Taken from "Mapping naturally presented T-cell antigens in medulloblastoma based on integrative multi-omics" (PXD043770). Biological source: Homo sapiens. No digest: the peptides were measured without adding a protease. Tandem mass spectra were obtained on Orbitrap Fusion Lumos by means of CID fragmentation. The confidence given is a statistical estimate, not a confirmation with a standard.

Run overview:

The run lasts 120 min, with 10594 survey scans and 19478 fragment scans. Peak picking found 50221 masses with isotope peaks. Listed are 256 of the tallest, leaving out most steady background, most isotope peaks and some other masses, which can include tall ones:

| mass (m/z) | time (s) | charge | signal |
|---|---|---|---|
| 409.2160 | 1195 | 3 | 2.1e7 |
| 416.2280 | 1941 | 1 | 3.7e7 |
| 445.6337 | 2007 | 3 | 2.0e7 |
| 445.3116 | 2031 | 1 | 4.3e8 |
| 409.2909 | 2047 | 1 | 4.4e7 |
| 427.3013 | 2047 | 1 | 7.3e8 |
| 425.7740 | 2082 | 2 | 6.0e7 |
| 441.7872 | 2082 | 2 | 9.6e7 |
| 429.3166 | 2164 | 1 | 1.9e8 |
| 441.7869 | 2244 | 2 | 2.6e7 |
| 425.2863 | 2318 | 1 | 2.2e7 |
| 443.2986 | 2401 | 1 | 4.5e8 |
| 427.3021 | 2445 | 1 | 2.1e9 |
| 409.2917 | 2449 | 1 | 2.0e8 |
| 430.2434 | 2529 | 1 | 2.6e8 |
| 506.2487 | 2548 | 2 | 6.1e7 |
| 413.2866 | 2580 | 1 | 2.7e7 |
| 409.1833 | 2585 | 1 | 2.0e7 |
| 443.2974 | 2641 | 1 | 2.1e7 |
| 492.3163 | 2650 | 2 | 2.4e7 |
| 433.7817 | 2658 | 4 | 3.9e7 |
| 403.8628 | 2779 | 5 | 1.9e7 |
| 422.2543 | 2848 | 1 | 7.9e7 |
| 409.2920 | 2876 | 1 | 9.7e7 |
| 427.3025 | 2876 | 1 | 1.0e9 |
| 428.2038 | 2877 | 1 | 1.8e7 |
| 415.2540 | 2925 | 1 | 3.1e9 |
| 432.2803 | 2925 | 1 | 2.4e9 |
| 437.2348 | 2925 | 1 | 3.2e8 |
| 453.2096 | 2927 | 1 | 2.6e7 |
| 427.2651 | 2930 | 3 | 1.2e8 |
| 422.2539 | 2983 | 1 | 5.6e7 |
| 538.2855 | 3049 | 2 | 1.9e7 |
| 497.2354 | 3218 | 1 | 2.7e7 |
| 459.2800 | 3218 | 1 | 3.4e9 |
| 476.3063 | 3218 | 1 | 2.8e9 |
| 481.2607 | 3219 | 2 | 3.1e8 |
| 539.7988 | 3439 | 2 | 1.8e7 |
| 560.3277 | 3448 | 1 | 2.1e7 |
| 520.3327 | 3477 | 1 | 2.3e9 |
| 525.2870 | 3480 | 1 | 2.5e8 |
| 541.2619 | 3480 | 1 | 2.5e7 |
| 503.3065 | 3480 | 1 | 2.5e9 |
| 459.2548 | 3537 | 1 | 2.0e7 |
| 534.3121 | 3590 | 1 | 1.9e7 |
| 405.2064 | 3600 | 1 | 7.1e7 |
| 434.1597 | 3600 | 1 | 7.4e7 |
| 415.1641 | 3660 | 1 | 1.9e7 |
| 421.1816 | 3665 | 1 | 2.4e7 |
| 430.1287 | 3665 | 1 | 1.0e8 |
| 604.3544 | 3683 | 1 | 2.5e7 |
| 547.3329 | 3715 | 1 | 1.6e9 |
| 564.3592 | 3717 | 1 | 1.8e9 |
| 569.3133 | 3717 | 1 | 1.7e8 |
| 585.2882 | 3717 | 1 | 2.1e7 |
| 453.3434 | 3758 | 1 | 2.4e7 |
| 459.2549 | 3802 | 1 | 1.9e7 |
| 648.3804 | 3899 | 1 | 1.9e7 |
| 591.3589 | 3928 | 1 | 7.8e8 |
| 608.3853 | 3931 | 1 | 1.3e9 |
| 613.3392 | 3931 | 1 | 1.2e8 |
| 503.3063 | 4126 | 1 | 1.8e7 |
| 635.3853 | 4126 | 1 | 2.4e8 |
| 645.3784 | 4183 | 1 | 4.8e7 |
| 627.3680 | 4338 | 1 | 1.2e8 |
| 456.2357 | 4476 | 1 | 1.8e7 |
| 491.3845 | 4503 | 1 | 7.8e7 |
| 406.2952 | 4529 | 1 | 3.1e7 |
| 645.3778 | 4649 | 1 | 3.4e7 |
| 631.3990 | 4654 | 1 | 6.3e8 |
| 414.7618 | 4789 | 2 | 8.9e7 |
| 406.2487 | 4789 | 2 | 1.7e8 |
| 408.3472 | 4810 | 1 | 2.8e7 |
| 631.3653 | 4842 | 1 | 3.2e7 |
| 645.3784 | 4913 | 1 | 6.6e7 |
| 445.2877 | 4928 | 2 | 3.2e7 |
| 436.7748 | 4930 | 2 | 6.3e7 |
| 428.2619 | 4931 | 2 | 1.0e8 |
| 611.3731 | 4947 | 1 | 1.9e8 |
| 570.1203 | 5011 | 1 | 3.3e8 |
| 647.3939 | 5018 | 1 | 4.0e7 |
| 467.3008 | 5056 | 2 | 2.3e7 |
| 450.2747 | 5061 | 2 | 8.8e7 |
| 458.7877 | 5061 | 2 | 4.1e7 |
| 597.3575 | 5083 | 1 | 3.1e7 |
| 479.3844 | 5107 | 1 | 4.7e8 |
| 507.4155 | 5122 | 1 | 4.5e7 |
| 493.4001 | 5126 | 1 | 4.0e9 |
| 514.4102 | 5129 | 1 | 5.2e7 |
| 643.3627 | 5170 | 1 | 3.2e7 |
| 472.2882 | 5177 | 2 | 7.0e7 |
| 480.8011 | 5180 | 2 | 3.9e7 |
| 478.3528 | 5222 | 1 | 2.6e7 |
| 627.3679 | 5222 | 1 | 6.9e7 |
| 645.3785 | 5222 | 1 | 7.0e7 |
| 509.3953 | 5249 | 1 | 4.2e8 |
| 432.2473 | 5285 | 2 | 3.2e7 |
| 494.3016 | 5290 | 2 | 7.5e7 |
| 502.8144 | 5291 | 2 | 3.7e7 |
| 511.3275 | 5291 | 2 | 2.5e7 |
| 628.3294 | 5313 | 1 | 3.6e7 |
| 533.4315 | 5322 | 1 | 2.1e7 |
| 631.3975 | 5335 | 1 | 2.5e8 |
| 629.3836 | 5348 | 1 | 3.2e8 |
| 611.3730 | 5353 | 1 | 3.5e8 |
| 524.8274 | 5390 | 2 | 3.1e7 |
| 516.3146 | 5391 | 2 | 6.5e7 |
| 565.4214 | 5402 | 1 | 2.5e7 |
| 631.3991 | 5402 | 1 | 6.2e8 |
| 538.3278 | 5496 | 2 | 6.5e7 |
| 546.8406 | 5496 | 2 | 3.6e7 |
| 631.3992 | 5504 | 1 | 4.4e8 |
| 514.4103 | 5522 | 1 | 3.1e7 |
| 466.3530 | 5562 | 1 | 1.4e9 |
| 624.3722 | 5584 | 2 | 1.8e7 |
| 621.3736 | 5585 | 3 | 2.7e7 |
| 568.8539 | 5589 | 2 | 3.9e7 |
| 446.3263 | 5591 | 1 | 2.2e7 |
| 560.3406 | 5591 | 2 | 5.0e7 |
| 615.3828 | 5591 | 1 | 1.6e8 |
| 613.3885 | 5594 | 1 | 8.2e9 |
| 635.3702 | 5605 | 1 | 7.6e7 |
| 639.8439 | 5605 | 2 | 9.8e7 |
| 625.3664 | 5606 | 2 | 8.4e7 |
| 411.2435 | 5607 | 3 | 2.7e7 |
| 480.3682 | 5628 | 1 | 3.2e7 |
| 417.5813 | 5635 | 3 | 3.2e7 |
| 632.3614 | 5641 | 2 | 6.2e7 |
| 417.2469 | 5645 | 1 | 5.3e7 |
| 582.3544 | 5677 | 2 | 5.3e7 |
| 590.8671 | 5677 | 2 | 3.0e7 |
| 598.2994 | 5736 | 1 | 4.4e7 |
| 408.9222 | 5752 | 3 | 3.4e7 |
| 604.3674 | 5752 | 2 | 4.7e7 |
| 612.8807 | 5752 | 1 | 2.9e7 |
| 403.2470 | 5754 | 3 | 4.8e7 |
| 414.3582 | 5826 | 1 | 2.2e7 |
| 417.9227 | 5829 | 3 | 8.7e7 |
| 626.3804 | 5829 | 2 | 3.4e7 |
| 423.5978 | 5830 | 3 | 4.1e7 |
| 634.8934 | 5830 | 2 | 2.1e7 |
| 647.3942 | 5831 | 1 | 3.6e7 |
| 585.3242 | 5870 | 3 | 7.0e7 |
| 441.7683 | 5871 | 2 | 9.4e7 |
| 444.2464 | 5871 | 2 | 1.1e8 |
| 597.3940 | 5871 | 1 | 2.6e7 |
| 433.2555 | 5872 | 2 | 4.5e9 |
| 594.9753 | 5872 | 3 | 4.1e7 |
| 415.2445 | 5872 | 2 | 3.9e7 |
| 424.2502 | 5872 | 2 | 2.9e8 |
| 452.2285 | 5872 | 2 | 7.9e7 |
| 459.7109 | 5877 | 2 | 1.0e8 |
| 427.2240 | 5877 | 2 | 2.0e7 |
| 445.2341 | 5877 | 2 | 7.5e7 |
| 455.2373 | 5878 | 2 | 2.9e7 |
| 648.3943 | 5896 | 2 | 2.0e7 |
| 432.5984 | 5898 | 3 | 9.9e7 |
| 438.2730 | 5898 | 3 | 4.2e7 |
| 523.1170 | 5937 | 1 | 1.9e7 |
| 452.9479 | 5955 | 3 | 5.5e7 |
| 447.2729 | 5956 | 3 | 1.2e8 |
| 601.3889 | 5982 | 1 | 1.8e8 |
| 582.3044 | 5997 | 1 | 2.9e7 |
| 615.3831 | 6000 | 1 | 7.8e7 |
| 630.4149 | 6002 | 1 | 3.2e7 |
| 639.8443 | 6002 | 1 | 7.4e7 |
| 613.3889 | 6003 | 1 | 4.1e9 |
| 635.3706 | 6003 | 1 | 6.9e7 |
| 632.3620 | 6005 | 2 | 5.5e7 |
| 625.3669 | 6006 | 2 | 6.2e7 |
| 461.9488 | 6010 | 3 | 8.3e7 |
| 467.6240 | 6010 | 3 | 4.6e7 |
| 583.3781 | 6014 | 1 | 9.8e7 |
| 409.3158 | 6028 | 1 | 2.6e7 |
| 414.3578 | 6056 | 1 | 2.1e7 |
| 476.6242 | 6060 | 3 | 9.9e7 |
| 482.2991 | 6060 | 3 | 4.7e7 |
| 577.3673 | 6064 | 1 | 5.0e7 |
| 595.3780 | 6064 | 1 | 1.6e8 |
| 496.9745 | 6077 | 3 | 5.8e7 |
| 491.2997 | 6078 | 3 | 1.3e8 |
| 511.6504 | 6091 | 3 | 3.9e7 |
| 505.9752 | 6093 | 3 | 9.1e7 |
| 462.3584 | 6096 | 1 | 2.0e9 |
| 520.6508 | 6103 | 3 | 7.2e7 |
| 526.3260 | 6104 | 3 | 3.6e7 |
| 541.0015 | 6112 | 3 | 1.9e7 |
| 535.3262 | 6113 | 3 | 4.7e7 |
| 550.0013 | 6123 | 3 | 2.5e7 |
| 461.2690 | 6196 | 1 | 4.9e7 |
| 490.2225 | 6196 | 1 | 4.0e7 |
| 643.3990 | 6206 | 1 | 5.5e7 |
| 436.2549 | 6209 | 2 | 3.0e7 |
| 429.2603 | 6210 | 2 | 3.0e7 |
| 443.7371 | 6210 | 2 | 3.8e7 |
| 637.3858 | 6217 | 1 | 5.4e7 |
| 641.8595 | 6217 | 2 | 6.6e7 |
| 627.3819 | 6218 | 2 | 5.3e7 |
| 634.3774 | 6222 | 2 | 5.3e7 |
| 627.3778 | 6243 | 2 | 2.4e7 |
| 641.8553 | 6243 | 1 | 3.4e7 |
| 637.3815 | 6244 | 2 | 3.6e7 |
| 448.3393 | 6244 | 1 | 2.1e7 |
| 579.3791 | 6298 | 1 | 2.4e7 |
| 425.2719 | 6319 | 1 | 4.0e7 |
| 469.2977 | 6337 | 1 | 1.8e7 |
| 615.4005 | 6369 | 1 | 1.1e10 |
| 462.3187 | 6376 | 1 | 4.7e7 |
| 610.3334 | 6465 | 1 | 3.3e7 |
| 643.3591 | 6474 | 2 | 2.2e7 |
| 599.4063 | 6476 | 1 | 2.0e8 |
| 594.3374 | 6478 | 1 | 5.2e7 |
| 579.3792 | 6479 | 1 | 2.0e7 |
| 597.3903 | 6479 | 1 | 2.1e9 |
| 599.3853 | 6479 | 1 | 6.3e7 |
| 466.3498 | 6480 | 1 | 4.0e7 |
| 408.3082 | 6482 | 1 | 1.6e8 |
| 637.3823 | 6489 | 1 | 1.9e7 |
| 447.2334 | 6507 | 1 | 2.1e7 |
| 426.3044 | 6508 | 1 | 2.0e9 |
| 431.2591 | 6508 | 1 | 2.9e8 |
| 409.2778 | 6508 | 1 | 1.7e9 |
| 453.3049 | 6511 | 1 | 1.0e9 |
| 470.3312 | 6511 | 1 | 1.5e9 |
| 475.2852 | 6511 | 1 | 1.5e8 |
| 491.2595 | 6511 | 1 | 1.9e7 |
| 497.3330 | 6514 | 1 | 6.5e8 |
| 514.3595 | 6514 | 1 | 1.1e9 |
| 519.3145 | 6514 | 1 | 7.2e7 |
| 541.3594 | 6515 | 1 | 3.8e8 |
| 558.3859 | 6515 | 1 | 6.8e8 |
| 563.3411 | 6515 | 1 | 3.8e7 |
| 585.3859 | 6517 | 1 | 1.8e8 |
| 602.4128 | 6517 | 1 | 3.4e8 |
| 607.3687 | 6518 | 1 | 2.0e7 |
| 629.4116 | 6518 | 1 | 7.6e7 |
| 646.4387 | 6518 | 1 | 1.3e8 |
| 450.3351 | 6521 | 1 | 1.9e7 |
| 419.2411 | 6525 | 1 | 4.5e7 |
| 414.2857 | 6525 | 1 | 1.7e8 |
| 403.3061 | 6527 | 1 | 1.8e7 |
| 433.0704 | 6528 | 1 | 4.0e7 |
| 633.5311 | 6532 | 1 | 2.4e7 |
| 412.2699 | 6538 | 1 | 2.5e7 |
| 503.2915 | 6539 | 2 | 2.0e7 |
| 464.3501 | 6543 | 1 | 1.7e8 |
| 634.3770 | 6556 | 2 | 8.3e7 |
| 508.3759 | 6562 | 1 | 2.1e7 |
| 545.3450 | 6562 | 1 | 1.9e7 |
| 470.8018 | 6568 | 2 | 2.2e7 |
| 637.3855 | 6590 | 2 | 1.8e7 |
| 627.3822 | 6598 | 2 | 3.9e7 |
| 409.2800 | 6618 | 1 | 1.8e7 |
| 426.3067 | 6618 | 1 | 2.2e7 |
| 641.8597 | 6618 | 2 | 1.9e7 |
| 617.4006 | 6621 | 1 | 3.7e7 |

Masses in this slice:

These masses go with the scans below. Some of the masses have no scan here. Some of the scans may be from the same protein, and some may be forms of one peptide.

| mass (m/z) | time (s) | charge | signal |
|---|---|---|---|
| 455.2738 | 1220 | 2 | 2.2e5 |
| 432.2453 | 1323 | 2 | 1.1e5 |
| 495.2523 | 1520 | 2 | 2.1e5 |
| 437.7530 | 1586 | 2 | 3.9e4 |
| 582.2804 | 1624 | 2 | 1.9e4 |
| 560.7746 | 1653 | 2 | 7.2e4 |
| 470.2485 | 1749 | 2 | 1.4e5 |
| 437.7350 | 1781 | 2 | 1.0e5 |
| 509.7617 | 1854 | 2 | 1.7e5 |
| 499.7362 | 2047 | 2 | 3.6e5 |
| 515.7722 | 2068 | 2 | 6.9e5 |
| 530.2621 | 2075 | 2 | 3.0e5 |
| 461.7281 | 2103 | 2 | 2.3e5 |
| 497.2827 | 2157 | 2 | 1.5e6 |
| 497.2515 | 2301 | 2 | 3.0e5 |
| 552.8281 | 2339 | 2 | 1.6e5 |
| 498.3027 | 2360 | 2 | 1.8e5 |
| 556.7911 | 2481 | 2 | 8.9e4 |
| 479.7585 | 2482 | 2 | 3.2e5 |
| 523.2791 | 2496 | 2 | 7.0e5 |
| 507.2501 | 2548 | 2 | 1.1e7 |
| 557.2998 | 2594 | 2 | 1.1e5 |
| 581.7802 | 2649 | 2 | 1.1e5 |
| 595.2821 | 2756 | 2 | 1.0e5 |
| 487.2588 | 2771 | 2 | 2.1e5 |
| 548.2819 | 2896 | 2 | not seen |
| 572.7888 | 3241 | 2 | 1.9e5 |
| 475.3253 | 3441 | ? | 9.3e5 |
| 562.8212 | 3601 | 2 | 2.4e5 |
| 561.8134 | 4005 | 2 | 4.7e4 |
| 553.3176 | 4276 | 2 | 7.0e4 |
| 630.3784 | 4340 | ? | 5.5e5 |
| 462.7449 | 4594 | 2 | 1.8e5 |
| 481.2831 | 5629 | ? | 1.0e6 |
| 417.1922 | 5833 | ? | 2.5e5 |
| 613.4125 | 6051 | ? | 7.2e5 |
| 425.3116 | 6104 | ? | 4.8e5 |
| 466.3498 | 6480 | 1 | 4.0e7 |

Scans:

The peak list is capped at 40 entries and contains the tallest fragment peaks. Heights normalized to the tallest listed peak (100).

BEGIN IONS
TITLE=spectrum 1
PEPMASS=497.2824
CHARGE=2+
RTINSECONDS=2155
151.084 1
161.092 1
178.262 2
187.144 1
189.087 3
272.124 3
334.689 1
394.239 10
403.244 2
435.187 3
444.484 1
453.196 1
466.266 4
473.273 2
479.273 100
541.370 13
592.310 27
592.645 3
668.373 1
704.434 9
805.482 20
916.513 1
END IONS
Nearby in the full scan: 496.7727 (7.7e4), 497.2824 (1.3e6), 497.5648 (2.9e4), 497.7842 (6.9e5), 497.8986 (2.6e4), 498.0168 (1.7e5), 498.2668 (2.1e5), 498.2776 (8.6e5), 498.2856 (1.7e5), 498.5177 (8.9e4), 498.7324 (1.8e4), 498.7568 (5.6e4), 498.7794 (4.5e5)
Hits:
#1 STTYPVVVK 90%
Matched peaks:
m/z 805.482: y7
m/z 541.370: y5
m/z 394.239: y7-H2O²⁺
m/z 704.434: y6
m/z 189.087: b2
m/z 272.124: b3-H2O
m/z 435.187: b4-H2O
m/z 403.244: y7²⁺
m/z 453.196: b4
m/z 161.092: a2

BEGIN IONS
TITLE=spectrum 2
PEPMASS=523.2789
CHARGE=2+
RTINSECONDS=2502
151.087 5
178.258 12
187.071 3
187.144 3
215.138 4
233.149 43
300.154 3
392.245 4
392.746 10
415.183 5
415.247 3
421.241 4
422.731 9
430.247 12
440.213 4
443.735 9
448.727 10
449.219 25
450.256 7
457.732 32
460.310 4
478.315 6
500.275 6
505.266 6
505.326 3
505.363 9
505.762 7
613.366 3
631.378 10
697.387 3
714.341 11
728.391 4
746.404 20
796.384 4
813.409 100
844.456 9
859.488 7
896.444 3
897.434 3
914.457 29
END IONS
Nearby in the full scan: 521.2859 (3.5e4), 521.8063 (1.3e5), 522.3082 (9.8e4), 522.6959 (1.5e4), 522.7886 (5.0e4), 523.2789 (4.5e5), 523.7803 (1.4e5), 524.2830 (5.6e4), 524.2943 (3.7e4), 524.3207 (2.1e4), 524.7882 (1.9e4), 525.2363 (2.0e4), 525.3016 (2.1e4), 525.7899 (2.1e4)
Hits:
#1 GEIDGNKVTL 99%
Matched peaks:
m/z 813.409: b8
m/z 233.149: y2
m/z 457.732: b9²⁺
m/z 914.457: b9
m/z 449.219: b9-NH3²⁺
m/z 746.404: y7
m/z 430.247: y8²⁺
m/z 714.341: b7
m/z 448.727: b9-H2O²⁺
m/z 631.378: y6
m/z 859.488: y8
m/z 415.183: b4
m/z 460.310: y4
m/z 728.391: y7-H2O
m/z 796.384: b8-NH3
m/z 215.138: y2-H2O
m/z 421.241: y8-H2O²⁺
m/z 897.434: b9-NH3
m/z 187.071: b2
m/z 300.154: b3
m/z 896.444: b9-H2O
m/z 613.366: y6-H2O

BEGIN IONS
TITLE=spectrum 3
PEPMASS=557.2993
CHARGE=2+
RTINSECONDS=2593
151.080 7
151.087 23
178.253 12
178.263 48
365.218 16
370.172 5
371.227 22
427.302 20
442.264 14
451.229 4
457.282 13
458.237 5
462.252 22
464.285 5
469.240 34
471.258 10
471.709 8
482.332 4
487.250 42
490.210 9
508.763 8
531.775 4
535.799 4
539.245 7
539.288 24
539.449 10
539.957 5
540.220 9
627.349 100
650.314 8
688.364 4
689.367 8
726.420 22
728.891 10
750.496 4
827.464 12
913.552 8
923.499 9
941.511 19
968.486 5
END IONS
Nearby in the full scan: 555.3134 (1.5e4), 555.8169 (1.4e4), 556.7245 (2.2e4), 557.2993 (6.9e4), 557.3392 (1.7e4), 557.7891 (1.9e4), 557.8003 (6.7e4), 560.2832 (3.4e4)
Hits:
#1 ATNTVYVFAK 99%
Matched peaks:
m/z 627.349: y5
m/z 487.250: b5
m/z 469.240: b5-H2O
m/z 462.252: y8-H2O²⁺
m/z 726.420: y6
m/z 941.511: y8
m/z 365.218: y3
m/z 827.464: y7
m/z 471.258: y8²⁺
m/z 923.499: y8-H2O
m/z 650.314: b6
m/z 464.285: y4
m/z 370.172: b4-H2O

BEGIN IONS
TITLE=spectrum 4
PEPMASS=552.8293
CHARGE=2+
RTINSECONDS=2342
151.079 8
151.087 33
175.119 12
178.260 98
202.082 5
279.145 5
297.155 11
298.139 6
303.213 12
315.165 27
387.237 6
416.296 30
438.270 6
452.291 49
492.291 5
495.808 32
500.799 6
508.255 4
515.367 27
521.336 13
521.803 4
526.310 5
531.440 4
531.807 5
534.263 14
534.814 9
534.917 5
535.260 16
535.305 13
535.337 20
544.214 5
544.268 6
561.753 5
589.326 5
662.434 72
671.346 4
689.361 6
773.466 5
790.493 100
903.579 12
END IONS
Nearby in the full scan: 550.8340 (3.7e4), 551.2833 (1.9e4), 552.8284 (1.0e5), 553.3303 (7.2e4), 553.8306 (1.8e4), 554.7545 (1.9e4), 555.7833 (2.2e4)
Hits:
#1 NSIQFVIKR 99%
Matched peaks:
m/z 790.493: y6
m/z 662.434: y5
m/z 452.291: y7²⁺
m/z 495.808: y8²⁺
m/z 416.296: y3
m/z 315.165: b3
m/z 515.367: y4
m/z 175.119: y1
m/z 303.213: y2
m/z 903.579: y7
m/z 297.155: b3-H2O
m/z 387.237: y6-NH3²⁺
m/z 298.139: b3-NH3
m/z 689.361: b6
m/z 773.466: y6-NH3
m/z 202.082: b2
m/z 671.346: b6-H2O

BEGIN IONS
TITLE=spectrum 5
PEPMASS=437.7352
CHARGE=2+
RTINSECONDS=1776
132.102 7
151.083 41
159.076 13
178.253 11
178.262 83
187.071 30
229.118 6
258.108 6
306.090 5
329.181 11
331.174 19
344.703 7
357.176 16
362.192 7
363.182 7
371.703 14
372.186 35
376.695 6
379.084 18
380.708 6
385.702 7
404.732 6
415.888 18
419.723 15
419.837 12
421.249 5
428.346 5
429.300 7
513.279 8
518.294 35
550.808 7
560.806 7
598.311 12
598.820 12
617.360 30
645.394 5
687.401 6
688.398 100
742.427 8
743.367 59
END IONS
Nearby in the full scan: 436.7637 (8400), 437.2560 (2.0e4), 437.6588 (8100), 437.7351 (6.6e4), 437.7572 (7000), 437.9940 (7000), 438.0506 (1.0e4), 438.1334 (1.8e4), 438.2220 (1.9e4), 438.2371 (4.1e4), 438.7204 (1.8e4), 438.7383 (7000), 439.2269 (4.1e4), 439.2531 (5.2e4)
Hits:
#1 GEAVRTEL 98%
Matched peaks:
m/z 688.398: y6
m/z 743.367: b7
m/z 372.186: b7²⁺
m/z 518.294: y4
m/z 617.360: y5
m/z 187.071: b2
m/z 357.176: b4
m/z 159.076: a2
m/z 329.181: a4
m/z 513.279: b5
m/z 344.703: y6²⁺
m/z 132.102: y1
m/z 363.182: b7-H2O²⁺
m/z 362.192: y3
m/z 258.108: b3

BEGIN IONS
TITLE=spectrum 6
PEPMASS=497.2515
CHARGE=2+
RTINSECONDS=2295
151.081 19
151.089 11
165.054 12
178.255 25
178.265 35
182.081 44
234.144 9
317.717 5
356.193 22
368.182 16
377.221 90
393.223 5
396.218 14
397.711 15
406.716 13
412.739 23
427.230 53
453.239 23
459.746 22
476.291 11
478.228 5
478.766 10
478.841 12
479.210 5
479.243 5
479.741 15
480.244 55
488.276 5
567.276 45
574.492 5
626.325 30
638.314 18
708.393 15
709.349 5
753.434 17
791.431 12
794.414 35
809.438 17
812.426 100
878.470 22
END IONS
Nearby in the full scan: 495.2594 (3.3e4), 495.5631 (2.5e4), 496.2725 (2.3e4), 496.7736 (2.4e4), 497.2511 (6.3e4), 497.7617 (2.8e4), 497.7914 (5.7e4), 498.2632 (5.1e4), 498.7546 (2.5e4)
Hits:
#1 AAAAAAAQSVY 90%
Matched peaks:
m/z 812.426: b10
m/z 427.230: b6
m/z 567.276: y5
m/z 182.081: y1
m/z 794.414: b10-H2O
m/z 626.325: b8
m/z 356.193: b5
m/z 638.314: y6
m/z 368.182: y3
m/z 709.349: y7
m/z 478.228: y4-H2O
m/z 479.210: y4-NH3

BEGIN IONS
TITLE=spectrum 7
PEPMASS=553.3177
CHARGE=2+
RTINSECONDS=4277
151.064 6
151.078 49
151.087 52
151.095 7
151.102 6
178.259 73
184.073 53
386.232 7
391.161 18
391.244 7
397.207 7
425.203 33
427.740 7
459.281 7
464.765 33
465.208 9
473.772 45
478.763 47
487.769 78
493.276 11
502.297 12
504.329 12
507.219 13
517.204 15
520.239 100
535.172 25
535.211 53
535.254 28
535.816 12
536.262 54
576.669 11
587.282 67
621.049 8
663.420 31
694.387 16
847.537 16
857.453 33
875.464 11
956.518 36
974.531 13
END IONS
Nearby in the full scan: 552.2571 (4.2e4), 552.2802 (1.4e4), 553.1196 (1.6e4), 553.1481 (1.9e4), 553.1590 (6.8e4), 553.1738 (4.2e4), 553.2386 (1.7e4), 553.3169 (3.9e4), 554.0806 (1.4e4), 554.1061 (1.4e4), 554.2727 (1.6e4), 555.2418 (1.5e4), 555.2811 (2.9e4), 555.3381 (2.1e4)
Hits:
#1 EEALLRYVL 99%
Matched peaks:
m/z 487.769: b8²⁺
m/z 478.763: b8-H2O²⁺
m/z 956.518: b8-H2O
m/z 425.203: b4-H2O
m/z 857.453: b7-H2O
m/z 663.420: y5
m/z 847.537: y7
m/z 694.387: b6-H2O
m/z 974.531: b8
m/z 875.464: b7

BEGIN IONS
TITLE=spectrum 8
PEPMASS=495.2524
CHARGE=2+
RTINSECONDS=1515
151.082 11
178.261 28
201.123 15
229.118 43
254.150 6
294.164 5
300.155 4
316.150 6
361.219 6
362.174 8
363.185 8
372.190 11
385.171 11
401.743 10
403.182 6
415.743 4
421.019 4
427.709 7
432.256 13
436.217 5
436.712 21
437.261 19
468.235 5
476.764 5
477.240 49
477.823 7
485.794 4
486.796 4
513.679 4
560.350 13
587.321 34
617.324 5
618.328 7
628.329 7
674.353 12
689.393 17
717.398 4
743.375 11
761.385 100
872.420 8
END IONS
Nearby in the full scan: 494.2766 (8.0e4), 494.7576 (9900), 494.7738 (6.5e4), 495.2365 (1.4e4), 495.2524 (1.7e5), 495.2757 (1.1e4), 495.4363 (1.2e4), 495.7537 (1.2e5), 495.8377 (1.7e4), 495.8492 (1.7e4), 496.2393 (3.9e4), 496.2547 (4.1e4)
Hits:
#1 VESSPKPM[+15.9949]V 99%
Matched peaks:
m/z 761.385: y7
m/z 229.118: b2
m/z 587.321: y5
m/z 436.712: b8²⁺
m/z 201.123: a2
m/z 674.353: y6
m/z 372.190: y7-H2O²⁺
m/z 743.375: y7-H2O
m/z 385.171: b4-H2O
m/z 872.420: b8
m/z 362.174: y3
m/z 427.709: b8-H2O²⁺
m/z 628.329: b6
m/z 316.150: b3
m/z 403.182: b4
m/z 294.164: y5²⁺
Apparently also in the isolation window: DAIEKAVSR, 2+, precursor 494.77. Ions: b3 300.155, y3 361.219, y4 432.256, y5 560.350, y6 689.393

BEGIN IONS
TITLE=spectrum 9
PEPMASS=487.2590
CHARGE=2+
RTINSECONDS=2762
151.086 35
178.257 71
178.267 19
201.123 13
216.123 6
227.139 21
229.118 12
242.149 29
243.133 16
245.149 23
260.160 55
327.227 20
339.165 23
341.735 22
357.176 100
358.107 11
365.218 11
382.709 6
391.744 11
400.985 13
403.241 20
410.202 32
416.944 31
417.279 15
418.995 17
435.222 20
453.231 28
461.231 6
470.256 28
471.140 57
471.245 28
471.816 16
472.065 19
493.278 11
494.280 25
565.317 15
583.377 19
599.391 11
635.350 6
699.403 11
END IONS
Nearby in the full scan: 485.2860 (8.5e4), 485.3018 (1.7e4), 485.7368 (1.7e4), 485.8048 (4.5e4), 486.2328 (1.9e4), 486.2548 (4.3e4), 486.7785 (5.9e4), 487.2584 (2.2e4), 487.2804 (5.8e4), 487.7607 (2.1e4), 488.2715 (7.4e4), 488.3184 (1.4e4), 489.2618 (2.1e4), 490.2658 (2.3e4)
Hits:
#1 [-17.0265]-QVQAAQFAK 90%
Matched peaks:
m/z 410.202: b4
m/z 339.165: b3
m/z 201.123: y2-NH3
m/z 365.218: y3
m/z 493.278: y4
m/z 635.350: y6

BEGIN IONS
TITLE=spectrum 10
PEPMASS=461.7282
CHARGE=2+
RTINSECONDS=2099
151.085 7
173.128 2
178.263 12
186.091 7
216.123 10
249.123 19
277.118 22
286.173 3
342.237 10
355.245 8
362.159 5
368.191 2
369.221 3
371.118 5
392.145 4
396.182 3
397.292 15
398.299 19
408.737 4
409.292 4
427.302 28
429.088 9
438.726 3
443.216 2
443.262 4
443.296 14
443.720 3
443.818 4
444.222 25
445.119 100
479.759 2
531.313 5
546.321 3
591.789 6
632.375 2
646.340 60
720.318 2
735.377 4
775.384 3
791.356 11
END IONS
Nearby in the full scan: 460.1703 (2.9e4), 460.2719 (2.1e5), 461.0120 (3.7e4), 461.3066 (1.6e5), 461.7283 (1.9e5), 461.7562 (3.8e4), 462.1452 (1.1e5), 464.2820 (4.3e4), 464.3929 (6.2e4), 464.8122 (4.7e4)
Hits:
#1 FEDAKEAL 95%
Matched peaks:
m/z 646.340: y6
m/z 277.118: b2
m/z 249.123: a2
m/z 791.356: b7
m/z 531.313: y5
m/z 392.145: b3
m/z 396.182: b7²⁺
m/z 775.384: y7
m/z 720.318: b6

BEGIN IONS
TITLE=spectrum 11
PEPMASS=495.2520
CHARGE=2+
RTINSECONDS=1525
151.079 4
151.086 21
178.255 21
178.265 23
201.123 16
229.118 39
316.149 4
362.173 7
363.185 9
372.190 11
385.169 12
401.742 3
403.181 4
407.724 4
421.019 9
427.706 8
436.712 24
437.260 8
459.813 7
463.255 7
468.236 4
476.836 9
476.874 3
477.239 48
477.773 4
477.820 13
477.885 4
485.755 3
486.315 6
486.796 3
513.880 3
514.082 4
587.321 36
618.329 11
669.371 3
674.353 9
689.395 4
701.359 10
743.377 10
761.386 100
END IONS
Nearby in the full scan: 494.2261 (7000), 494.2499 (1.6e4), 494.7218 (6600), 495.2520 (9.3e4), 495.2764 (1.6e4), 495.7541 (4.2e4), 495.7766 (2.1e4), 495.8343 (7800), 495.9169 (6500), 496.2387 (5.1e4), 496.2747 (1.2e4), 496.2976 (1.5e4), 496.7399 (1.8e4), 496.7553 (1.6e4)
The same precursor as scan 8 and at about the same time. The peaks in common include that scan's b2, b3, b4, b8²⁺, y3, y5, y6 and y7.
Hits:
#1 VESSPKPM[+15.9949]V 99%
Matched peaks:
m/z 761.386: y7
m/z 229.118: b2
m/z 587.321: y5
m/z 436.712: b8²⁺
m/z 201.123: a2
m/z 385.169: b4-H2O
m/z 372.190: y7-H2O²⁺
m/z 743.377: y7-H2O
m/z 674.353: y6
m/z 427.706: b8-H2O²⁺
m/z 463.255: prec-CH4SO²⁺
m/z 362.173: y3
m/z 316.149: b3
m/z 403.181: b4

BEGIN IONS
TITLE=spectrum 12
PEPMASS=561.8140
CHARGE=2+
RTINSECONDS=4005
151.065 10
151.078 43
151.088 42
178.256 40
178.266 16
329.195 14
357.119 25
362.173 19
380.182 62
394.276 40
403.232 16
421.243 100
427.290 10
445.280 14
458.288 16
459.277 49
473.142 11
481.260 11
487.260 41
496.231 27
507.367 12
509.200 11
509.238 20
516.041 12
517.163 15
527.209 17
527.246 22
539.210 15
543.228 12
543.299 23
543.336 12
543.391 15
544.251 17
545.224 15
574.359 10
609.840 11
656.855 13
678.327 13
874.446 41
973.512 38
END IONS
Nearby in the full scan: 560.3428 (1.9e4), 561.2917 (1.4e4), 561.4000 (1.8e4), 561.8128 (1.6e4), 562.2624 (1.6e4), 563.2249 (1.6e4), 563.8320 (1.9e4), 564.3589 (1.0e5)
Hits:
#1 EQYKFPVVI 90%
Matched peaks:
m/z 487.260: b8-H2O²⁺
m/z 874.446: b7-H2O
m/z 973.512: b8-H2O
m/z 678.327: b5-H2O
m/z 427.290: y4
m/z 574.359: y5

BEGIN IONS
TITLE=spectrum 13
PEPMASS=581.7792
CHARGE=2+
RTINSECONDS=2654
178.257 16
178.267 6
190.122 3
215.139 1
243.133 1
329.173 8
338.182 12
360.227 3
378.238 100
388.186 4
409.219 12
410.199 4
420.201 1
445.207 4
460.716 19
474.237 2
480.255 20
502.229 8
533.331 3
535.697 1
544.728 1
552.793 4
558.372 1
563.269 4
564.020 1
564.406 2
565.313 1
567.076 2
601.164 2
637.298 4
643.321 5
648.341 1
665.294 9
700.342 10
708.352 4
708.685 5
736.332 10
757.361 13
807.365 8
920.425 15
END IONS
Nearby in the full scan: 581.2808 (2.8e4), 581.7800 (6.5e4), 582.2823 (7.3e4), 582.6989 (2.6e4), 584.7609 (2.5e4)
Hits:
#1 EIYGGYAAYR 99%
Matched peaks:
m/z 480.255: y4
m/z 460.716: y8²⁺
m/z 920.425: y8
m/z 757.361: y7
m/z 409.219: y3
m/z 338.182: y2
m/z 700.342: y6
m/z 736.332: b7-H2O
m/z 665.294: b6-H2O
m/z 807.365: b8-H2O
m/z 502.229: b5-H2O
m/z 643.321: y5
m/z 445.207: b4-H2O
m/z 388.186: b3-H2O
m/z 243.133: b2
m/z 215.139: a2

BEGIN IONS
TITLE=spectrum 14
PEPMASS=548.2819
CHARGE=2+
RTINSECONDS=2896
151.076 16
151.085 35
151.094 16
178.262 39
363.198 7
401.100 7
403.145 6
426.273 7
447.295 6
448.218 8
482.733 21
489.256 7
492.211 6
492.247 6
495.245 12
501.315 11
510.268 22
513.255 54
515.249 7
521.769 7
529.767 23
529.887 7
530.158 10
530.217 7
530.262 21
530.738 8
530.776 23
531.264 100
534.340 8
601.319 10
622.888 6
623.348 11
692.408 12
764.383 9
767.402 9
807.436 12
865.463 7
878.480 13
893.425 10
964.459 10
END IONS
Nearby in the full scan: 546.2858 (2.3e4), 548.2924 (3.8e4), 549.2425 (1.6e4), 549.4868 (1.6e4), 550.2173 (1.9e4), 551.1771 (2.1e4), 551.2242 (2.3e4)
Hits:
#1 TEKELYEAL 90%
Matched peaks:
m/z 482.733: b8²⁺
m/z 495.245: y4
m/z 964.459: b8
m/z 601.319: b5
m/z 893.425: b7
m/z 764.383: b6
m/z 865.463: y7
Apparently also in the isolation window: DTADGTFLVR, 2+, precursor 547.78. Ions: b4 403.145, y4 534.340, y6 692.408, y7 807.436

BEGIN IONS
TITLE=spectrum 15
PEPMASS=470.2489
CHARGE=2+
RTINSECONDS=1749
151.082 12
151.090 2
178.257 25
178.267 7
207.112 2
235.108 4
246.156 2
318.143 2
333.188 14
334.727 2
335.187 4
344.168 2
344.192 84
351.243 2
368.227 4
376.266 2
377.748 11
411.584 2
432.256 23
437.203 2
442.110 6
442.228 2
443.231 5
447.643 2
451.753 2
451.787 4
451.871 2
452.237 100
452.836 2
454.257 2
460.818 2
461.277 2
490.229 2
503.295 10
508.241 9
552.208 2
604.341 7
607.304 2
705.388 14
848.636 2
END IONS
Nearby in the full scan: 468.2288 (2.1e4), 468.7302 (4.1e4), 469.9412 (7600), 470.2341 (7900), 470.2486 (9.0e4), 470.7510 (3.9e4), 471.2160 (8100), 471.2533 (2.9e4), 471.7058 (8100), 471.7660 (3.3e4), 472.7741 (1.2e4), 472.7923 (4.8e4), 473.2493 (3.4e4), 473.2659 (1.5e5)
Hits:
#1 FSTTAVSAR 99%
Matched peaks:
m/z 344.192: y7-H2O²⁺
m/z 432.256: y4
m/z 705.388: y7
m/z 333.188: y3
m/z 503.295: y5
m/z 508.241: b5
m/z 604.341: y6
m/z 235.108: b2
m/z 207.112: a2
m/z 437.203: b4
m/z 607.304: b6
m/z 490.229: b5-H2O
m/z 246.156: y2
m/z 318.143: b3-H2O

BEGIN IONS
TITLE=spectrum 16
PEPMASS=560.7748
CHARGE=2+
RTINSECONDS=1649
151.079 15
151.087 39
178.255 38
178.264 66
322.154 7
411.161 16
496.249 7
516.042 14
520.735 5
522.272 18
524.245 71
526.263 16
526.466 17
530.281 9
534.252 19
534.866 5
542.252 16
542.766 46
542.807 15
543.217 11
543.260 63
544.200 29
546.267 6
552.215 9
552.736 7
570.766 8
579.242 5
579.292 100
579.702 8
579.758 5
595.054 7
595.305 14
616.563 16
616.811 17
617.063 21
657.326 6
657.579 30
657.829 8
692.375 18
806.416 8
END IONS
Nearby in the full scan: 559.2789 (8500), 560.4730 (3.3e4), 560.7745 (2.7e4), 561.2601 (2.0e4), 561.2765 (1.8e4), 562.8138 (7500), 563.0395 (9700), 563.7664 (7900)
Hits:
#1 ENANLGTVM[+15.9949]R 99%
Matched peaks:
m/z 579.292: y5
m/z 524.245: b5-H2O
m/z 522.272: y4
m/z 692.375: y6
m/z 411.161: b4-H2O
m/z 542.252: b5
m/z 806.416: y7
m/z 322.154: y2
m/z 496.249: y9²⁺

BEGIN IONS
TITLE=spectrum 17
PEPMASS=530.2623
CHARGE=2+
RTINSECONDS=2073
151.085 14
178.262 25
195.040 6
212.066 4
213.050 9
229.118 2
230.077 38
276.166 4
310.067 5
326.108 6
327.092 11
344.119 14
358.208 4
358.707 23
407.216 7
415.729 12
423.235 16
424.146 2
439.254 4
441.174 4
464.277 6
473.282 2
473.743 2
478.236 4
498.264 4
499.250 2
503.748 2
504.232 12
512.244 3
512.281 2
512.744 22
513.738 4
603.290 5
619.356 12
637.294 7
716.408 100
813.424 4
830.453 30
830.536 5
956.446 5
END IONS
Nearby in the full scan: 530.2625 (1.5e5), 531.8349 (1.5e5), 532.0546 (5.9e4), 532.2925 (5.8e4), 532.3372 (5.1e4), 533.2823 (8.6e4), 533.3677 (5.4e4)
Hits:
#1 NDNPPVFTR 99%
Matched peaks:
m/z 716.408: y6
m/z 230.077: b2
m/z 830.453: y7
m/z 358.707: y6²⁺
m/z 423.235: y3
m/z 344.119: b3
m/z 619.356: y5
m/z 415.729: y7²⁺
m/z 327.092: b3-NH3
m/z 213.050: b2-NH3
m/z 637.294: b6
m/z 407.216: y7-NH3²⁺
m/z 326.108: b3-H2O
m/z 212.066: b2-H2O
m/z 441.174: b4
m/z 813.424: y7-NH3
m/z 276.166: y2
m/z 424.146: b4-NH3

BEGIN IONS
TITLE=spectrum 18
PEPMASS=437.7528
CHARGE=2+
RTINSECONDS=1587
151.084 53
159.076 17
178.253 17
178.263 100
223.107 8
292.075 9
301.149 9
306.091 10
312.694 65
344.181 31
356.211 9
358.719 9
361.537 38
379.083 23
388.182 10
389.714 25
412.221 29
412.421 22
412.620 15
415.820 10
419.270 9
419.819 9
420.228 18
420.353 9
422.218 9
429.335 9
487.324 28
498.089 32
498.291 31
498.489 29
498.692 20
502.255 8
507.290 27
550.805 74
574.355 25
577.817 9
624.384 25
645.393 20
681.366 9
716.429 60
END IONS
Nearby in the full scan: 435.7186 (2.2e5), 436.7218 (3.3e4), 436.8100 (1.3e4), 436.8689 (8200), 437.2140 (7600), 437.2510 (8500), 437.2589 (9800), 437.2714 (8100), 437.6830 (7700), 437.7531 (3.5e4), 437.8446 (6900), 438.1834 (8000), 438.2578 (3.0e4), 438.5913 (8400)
Hits:
#1 SAAASGGLLK 90%
Matched peaks:
m/z 716.429: y8
m/z 487.324: y5
m/z 574.355: y6
m/z 645.393: y7
m/z 159.076: b2
m/z 388.182: b5
m/z 358.719: y8²⁺
m/z 301.149: b4

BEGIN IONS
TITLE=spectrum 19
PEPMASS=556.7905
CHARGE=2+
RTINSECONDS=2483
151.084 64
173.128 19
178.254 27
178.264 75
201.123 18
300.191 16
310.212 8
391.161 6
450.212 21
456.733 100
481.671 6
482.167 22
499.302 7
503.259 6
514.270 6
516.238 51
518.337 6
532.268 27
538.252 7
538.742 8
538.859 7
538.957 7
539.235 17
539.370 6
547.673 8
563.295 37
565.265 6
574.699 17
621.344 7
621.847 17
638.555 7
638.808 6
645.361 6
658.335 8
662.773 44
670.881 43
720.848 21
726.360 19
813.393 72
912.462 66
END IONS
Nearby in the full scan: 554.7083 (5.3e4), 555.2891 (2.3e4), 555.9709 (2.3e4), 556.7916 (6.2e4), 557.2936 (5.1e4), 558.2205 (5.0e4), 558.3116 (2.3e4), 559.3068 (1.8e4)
Hits:
#1 TVVSYIM[+15.9949]QR 99%
Matched peaks:
m/z 456.733: y7²⁺
m/z 813.393: y6
m/z 912.462: y7
m/z 563.295: y4
m/z 450.212: y3
m/z 726.360: y5
m/z 173.128: a2
m/z 201.123: b2
m/z 300.191: b3
m/z 499.302: y4-CH4SO
m/z 645.361: b6-H2O

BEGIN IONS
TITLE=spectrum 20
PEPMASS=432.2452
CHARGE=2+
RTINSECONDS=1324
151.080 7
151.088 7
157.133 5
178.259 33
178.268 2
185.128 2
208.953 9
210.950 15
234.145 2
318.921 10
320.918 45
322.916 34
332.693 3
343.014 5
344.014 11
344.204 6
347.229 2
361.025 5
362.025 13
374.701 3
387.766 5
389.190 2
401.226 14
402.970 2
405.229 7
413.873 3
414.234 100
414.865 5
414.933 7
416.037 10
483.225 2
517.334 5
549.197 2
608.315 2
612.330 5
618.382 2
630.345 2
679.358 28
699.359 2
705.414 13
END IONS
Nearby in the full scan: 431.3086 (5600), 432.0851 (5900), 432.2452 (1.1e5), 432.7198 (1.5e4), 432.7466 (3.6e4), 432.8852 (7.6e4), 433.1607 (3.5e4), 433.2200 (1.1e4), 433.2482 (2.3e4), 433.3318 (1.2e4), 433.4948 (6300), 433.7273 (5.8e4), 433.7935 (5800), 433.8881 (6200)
Hits:
#1 GTSTGIISK 90%
Matched peaks:
m/z 705.414: y7
m/z 344.204: y7-H2O²⁺
m/z 517.334: y5
m/z 612.330: b7-H2O
m/z 347.229: y3
m/z 234.145: y2
m/z 630.345: b7
m/z 618.382: y6

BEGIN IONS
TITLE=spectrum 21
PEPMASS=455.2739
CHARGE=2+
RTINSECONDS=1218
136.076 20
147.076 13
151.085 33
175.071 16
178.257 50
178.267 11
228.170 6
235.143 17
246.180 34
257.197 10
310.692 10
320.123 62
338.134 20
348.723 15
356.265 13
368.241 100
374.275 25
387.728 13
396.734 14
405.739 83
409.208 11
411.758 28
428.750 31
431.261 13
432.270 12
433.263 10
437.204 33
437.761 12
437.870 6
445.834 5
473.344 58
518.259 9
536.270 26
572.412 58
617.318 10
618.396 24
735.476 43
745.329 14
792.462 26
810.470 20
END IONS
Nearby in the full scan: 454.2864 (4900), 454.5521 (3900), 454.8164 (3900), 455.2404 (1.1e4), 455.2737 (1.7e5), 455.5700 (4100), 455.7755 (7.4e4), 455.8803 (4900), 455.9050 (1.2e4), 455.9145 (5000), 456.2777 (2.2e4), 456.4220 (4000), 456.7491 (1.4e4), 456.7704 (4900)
Hits:
#1 SSYVVKKV 99%
Matched peaks:
m/z 368.241: y6²⁺
m/z 320.123: b3-H2O
m/z 572.412: y5
m/z 473.344: y4
m/z 735.476: y6
m/z 246.180: y2
m/z 437.204: b4
m/z 411.758: y7²⁺
m/z 792.462: b7
m/z 536.270: b5
m/z 374.275: y3
m/z 338.134: b3
m/z 136.076: imm(Y)
m/z 175.071: b2
m/z 396.734: b7²⁺
m/z 147.076: a2
m/z 356.265: y3-H2O
m/z 387.728: b7-H2O²⁺
m/z 409.208: a4
m/z 257.197: KK internal
m/z 518.259: b5-H2O
m/z 228.170: y2-H2O

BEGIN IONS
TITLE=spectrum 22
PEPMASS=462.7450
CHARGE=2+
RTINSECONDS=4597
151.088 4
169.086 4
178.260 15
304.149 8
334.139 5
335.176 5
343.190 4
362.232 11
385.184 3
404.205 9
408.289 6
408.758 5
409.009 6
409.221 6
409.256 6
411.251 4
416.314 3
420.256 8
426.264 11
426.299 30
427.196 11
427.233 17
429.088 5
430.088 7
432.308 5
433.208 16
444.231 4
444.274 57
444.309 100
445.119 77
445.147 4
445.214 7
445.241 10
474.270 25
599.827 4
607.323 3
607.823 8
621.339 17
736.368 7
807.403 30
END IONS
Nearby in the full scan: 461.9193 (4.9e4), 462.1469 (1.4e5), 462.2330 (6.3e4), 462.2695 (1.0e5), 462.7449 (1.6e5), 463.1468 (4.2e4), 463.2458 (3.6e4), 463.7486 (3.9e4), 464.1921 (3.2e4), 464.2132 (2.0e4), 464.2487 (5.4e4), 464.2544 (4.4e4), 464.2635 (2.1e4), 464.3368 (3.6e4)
Hits:
#1 VQFVFDAV 99%
Matched peaks:
m/z 807.403: b7
m/z 474.270: b4
m/z 621.339: b5
m/z 433.208: y4-H2O
m/z 304.149: y3
m/z 736.368: b6

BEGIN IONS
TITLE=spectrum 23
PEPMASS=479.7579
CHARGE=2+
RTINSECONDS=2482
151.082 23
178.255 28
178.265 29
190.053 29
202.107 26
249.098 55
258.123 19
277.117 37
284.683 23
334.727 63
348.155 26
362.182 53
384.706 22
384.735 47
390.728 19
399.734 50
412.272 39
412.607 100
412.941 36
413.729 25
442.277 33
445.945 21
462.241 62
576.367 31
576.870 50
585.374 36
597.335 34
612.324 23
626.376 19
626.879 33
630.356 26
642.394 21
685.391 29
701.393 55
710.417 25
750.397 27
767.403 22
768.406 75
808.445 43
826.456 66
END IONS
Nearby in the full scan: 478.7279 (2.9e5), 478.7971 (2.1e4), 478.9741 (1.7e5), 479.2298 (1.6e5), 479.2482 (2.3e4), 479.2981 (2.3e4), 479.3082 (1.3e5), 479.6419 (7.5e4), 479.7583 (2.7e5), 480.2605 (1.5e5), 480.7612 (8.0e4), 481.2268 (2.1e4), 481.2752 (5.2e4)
Hits:
#1 [-17.0265]-QHLLHTLN 95%
Matched peaks:
m/z 826.456: b7
m/z 249.098: b2
m/z 362.182: b3
m/z 808.445: b7-H2O
m/z 597.335: y5
m/z 710.417: y6
m/z 413.729: b7²⁺
m/z 612.324: b5

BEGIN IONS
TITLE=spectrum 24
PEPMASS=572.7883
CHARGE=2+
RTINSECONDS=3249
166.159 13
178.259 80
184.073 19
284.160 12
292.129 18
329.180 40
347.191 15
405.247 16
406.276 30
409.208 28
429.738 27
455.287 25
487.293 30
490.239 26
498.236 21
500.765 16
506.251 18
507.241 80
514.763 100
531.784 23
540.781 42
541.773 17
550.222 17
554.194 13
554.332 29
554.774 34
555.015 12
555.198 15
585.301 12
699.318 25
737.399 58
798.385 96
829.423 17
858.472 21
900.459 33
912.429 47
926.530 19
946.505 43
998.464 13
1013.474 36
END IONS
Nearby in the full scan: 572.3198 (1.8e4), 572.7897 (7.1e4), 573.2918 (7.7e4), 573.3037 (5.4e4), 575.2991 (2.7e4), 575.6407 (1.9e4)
Hits:
#1 KFFEM[+15.9949]VNTI 99%
Matched peaks:
m/z 798.385: b6
m/z 507.241: b8²⁺
m/z 912.429: b7
m/z 329.180: y3-H2O
m/z 1013.474: b8
m/z 699.318: b5
m/z 498.236: b8-H2O²⁺
m/z 347.191: y3
m/z 998.464: y8-H2O
Apparently also in the isolation window: AQYKFVYQV, 2+, precursor 573.30. Ions: y3 409.208, b6 737.399, b7 900.459, y7 946.505

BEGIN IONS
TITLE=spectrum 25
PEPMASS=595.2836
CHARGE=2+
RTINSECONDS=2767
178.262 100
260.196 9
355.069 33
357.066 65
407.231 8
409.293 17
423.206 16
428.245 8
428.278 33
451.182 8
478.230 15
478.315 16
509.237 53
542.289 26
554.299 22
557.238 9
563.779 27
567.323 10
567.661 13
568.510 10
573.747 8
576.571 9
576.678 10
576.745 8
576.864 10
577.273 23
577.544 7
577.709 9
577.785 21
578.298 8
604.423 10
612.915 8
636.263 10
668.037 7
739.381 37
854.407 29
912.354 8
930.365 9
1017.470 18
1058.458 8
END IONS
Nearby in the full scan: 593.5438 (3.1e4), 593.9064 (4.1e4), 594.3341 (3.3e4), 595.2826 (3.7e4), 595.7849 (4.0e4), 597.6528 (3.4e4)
Hits:
#1 ATYDGQFM[+15.9949]KL 99%
Matched peaks:
m/z 509.237: y8²⁺
m/z 739.381: y6
m/z 854.407: y7
m/z 554.299: y4
m/z 1017.470: y8
m/z 423.206: FM[+15.9949]K internal
m/z 636.263: b6
m/z 930.365: b8
m/z 260.196: y2
m/z 451.182: b4
m/z 912.354: b8-H2O
m/z 407.231: y3
m/z 1058.458: b9

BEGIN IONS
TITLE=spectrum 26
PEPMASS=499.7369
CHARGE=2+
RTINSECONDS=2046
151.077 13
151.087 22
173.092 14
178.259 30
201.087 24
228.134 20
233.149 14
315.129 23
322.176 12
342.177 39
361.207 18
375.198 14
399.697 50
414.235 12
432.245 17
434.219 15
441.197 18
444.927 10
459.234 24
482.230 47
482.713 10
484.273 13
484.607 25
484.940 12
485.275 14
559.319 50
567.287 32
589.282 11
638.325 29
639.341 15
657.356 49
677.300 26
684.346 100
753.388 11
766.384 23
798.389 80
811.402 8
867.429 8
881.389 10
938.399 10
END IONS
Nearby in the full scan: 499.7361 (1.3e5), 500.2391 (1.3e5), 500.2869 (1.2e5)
Hits:
#1 AENPQHFGV 99%
Matched peaks:
m/z 684.346: y6
m/z 798.389: y7
m/z 399.697: y7²⁺
m/z 677.300: b6
m/z 459.234: y4
m/z 201.087: b2
m/z 315.129: b3
m/z 441.197: b8²⁺
m/z 173.092: a2
m/z 322.176: y3
m/z 881.389: b8

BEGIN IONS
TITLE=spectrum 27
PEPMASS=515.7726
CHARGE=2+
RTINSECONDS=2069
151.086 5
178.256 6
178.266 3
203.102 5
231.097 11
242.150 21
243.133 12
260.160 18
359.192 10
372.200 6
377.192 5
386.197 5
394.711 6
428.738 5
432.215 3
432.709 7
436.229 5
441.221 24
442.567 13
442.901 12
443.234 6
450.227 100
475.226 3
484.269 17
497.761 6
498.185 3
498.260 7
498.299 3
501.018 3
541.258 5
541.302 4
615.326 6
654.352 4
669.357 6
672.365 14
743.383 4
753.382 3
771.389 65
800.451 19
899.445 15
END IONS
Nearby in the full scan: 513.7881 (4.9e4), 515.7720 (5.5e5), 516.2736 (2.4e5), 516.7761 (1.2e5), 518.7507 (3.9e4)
Hits:
#1 TEKPDTVQL 98%
Matched peaks:
m/z 450.227: b8²⁺
m/z 771.389: b7
m/z 441.221: b8-H2O²⁺
m/z 242.150: y2-H2O
m/z 800.451: y7
m/z 260.160: y2
m/z 899.445: b8
m/z 243.133: y2-NH3
m/z 231.097: b2
m/z 359.192: b3
m/z 386.197: b7²⁺
m/z 541.258: PDTVQ internal
m/z 377.192: b7-H2O²⁺
m/z 203.102: a2
m/z 753.382: b7-H2O

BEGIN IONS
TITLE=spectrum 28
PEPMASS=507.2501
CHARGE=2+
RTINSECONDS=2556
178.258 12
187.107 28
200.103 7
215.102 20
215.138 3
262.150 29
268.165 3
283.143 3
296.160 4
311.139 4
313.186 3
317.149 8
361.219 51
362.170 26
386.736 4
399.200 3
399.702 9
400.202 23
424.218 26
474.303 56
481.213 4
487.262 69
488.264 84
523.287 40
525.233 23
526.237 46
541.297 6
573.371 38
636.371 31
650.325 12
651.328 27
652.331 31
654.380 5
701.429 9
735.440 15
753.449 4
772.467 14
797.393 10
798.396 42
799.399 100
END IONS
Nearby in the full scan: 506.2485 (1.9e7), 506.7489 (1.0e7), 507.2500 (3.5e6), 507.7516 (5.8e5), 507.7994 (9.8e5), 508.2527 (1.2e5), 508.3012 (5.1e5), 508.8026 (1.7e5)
Hits: no reliable match
A peptide near this m/z would explain some peaks: ELAQVIVSR, 2+, precursor 507.80. Ions: y2 262.150, y3 361.219, y4 474.303, b5 541.297, y5 573.371, b6 654.380, y6 701.429, b7 753.449, y7 772.467

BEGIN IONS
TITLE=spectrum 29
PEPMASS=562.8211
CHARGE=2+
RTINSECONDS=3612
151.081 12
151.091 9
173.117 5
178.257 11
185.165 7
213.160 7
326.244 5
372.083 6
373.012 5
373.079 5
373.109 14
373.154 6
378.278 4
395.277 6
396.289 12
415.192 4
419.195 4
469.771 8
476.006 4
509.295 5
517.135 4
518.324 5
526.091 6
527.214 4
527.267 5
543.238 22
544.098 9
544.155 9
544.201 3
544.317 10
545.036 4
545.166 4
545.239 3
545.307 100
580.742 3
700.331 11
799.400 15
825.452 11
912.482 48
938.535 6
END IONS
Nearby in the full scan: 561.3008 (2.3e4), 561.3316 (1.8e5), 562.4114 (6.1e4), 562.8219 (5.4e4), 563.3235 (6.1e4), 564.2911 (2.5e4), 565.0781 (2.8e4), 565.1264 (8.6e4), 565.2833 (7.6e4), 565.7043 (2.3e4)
Hits:
#1 IVLVENFYK 90%
Matched peaks:
m/z 912.482: y7
m/z 799.400: y6
m/z 700.331: y5
m/z 213.160: b2
m/z 185.165: a2
m/z 326.244: b3

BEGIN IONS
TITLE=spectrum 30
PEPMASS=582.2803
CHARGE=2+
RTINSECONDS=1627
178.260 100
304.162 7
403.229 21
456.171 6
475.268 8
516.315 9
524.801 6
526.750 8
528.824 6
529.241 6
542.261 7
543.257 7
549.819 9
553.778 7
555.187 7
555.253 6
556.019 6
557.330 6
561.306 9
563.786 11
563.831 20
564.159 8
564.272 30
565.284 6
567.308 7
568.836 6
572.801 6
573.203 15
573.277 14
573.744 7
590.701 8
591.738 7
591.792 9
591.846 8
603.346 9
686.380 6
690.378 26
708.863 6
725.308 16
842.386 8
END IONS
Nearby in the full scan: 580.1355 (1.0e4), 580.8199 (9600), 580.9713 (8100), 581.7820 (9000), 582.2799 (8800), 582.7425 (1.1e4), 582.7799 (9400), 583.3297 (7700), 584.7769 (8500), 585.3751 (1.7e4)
Hits:
#1 ETNESSIVER 99%
Matched peaks:
m/z 690.378: y6
m/z 403.229: y3
m/z 573.277: prec-H2O²⁺
m/z 516.315: y4
m/z 603.346: y5
m/z 842.386: b8-H2O
m/z 304.162: y2
m/z 456.171: b4-H2O

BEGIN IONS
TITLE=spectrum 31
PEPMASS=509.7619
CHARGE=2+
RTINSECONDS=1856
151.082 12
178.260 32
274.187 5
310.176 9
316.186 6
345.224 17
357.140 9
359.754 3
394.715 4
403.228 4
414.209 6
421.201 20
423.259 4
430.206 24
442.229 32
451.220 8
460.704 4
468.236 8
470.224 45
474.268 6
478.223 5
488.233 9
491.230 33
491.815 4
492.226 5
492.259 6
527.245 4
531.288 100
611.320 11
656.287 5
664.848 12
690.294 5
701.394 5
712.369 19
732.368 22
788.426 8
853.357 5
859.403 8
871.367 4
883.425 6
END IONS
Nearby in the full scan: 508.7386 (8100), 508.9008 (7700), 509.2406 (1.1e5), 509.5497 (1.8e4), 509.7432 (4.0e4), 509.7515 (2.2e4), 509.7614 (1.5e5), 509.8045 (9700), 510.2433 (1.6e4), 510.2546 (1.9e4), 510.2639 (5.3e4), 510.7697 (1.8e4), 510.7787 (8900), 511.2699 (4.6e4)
Hits:
#1 ETSGIGEARV 99%
Matched peaks:
m/z 531.288: y5
m/z 470.224: b5-H2O
m/z 345.224: y3
m/z 488.233: b5
m/z 357.140: b4-H2O
m/z 451.220: b9²⁺
m/z 788.426: y8
m/z 474.268: y4
m/z 883.425: b9-H2O
m/z 414.209: GEAR internal
m/z 274.187: y2
m/z 701.394: y7
m/z 656.287: b7-H2O
m/z 394.715: y8²⁺
m/z 527.245: b6-H2O
Apparently also in the isolation window: GTM[+15.9949]TGMLYK, 2+, precursor 509.24. Ions: y2 310.176, y3 423.259, y5 611.320, y6 712.369, y7 859.403, b8 871.367

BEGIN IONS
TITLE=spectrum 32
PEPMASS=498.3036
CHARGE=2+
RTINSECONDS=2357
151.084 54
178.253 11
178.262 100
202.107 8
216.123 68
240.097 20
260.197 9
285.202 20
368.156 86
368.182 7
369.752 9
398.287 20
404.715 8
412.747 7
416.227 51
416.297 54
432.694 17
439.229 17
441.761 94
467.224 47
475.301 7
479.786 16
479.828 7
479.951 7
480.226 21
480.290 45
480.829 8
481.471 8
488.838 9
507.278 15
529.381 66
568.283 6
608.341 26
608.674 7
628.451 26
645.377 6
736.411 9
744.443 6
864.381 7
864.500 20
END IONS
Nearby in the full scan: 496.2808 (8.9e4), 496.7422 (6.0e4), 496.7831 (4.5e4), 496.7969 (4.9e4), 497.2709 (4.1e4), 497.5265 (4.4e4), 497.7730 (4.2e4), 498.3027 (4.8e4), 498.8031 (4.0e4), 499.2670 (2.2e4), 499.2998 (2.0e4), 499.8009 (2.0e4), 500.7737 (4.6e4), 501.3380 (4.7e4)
Hits:
#1 [-17.0265]-QQQVIRKI 99%
Matched peaks:
m/z 368.156: b3
m/z 529.381: y4
m/z 416.297: y3
m/z 467.224: b4
m/z 628.451: y5
m/z 864.500: b7
m/z 398.287: y3-H2O
m/z 240.097: b2
m/z 439.229: a4
m/z 260.197: y2
m/z 736.411: b6

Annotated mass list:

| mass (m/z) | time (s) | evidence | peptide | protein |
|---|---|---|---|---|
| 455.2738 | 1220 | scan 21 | SSYVVKKV | HERC2 |
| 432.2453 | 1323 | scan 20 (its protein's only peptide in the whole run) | GTSTGIISK | MARK1 (rests on one peptide) |
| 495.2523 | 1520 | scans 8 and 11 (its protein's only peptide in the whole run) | VESSPKPM[+15.9949]V | TNS3 (rests on one peptide) |
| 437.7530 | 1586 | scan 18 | SAAASGGLLK | VCPIP1 |
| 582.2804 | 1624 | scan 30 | ETNESSIVER | APC |
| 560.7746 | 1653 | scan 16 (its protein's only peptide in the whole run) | ENANLGTVM[+15.9949]R | NMNAT2 (rests on one peptide) |
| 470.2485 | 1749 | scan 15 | FSTTAVSAR | STXBP1 |
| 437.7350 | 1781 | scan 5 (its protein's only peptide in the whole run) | GEAVRTEL | TTYH1 (rests on one peptide) |
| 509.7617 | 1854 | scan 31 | ETSGIGEARV | STXBP1 |
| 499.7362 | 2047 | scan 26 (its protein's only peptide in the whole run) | AENPQHFGV | MPP3 (rests on one peptide) |
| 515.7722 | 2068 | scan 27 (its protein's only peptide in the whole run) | TEKPDTVQL | AKAP12 (rests on one peptide) |
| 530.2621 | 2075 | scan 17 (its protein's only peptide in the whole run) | NDNPPVFTR | DCHS1 (rests on one peptide) |
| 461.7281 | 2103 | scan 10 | FEDAKEAL | NCL |
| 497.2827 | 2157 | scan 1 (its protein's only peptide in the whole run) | STTYPVVVK | SYN1 (rests on one peptide) |
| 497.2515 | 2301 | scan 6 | AAAAAAAQSVY | GPX1 |
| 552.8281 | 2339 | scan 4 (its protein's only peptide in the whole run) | NSIQFVIKR | GTF2IRD1 (rests on one peptide) |
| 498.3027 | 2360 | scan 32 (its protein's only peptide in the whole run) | [-17.0265]-QQQVIRKI | HSF2 (rests on one peptide) |
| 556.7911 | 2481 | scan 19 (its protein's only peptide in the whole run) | TVVSYIM[+15.9949]QR | SERINC3 (rests on one peptide) |
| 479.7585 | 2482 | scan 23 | [-17.0265]-QHLLHTLN | SERPINA1 of Bos taurus, a contaminant |
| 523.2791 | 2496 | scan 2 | GEIDGNKVTL | NCL |
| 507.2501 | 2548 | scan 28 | no label | - |
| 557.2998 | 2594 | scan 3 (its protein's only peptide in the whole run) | ATNTVYVFAK | POLR2B (rests on one peptide) |
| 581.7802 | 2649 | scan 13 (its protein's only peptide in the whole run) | EIYGGYAAYR | RBFOX3 (rests on one peptide) |
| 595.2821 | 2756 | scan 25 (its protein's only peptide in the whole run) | ATYDGQFM[+15.9949]KL | PAPPA (rests on one peptide) |
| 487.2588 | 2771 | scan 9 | [-17.0265]-QVQAAQFAK | BLOC1S1 |
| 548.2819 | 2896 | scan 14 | TEKELYEAL | UGT8 |
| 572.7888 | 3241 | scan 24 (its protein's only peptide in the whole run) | KFFEM[+15.9949]VNTI | MAP3K5 (rests on one peptide) |
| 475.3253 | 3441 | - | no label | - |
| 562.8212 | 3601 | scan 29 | IVLVENFYK | S100A16 |
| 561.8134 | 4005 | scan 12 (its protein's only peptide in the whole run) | EQYKFPVVI | TGDS (rests on one peptide) |
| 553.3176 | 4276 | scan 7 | EEALLRYVL | SEC14L1 |
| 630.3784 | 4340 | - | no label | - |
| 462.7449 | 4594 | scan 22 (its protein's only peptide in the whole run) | VQFVFDAV | GNAI2 (or a close relative) (rests on one peptide) |
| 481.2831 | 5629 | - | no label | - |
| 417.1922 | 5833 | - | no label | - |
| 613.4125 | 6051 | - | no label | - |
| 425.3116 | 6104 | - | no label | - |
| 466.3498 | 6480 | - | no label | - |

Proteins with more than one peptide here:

- Scans 2 and 10: 2 peptides of Nucleolin (NCL, P19338). These scans cover residues 533-540 and 633-642 of its 710 residues.
- Scans 15 and 31: 2 peptides of Syntaxin-binding protein 1 (STXBP1, P61764). These scans cover residues 267-276 and 510-518 of its 594 residues.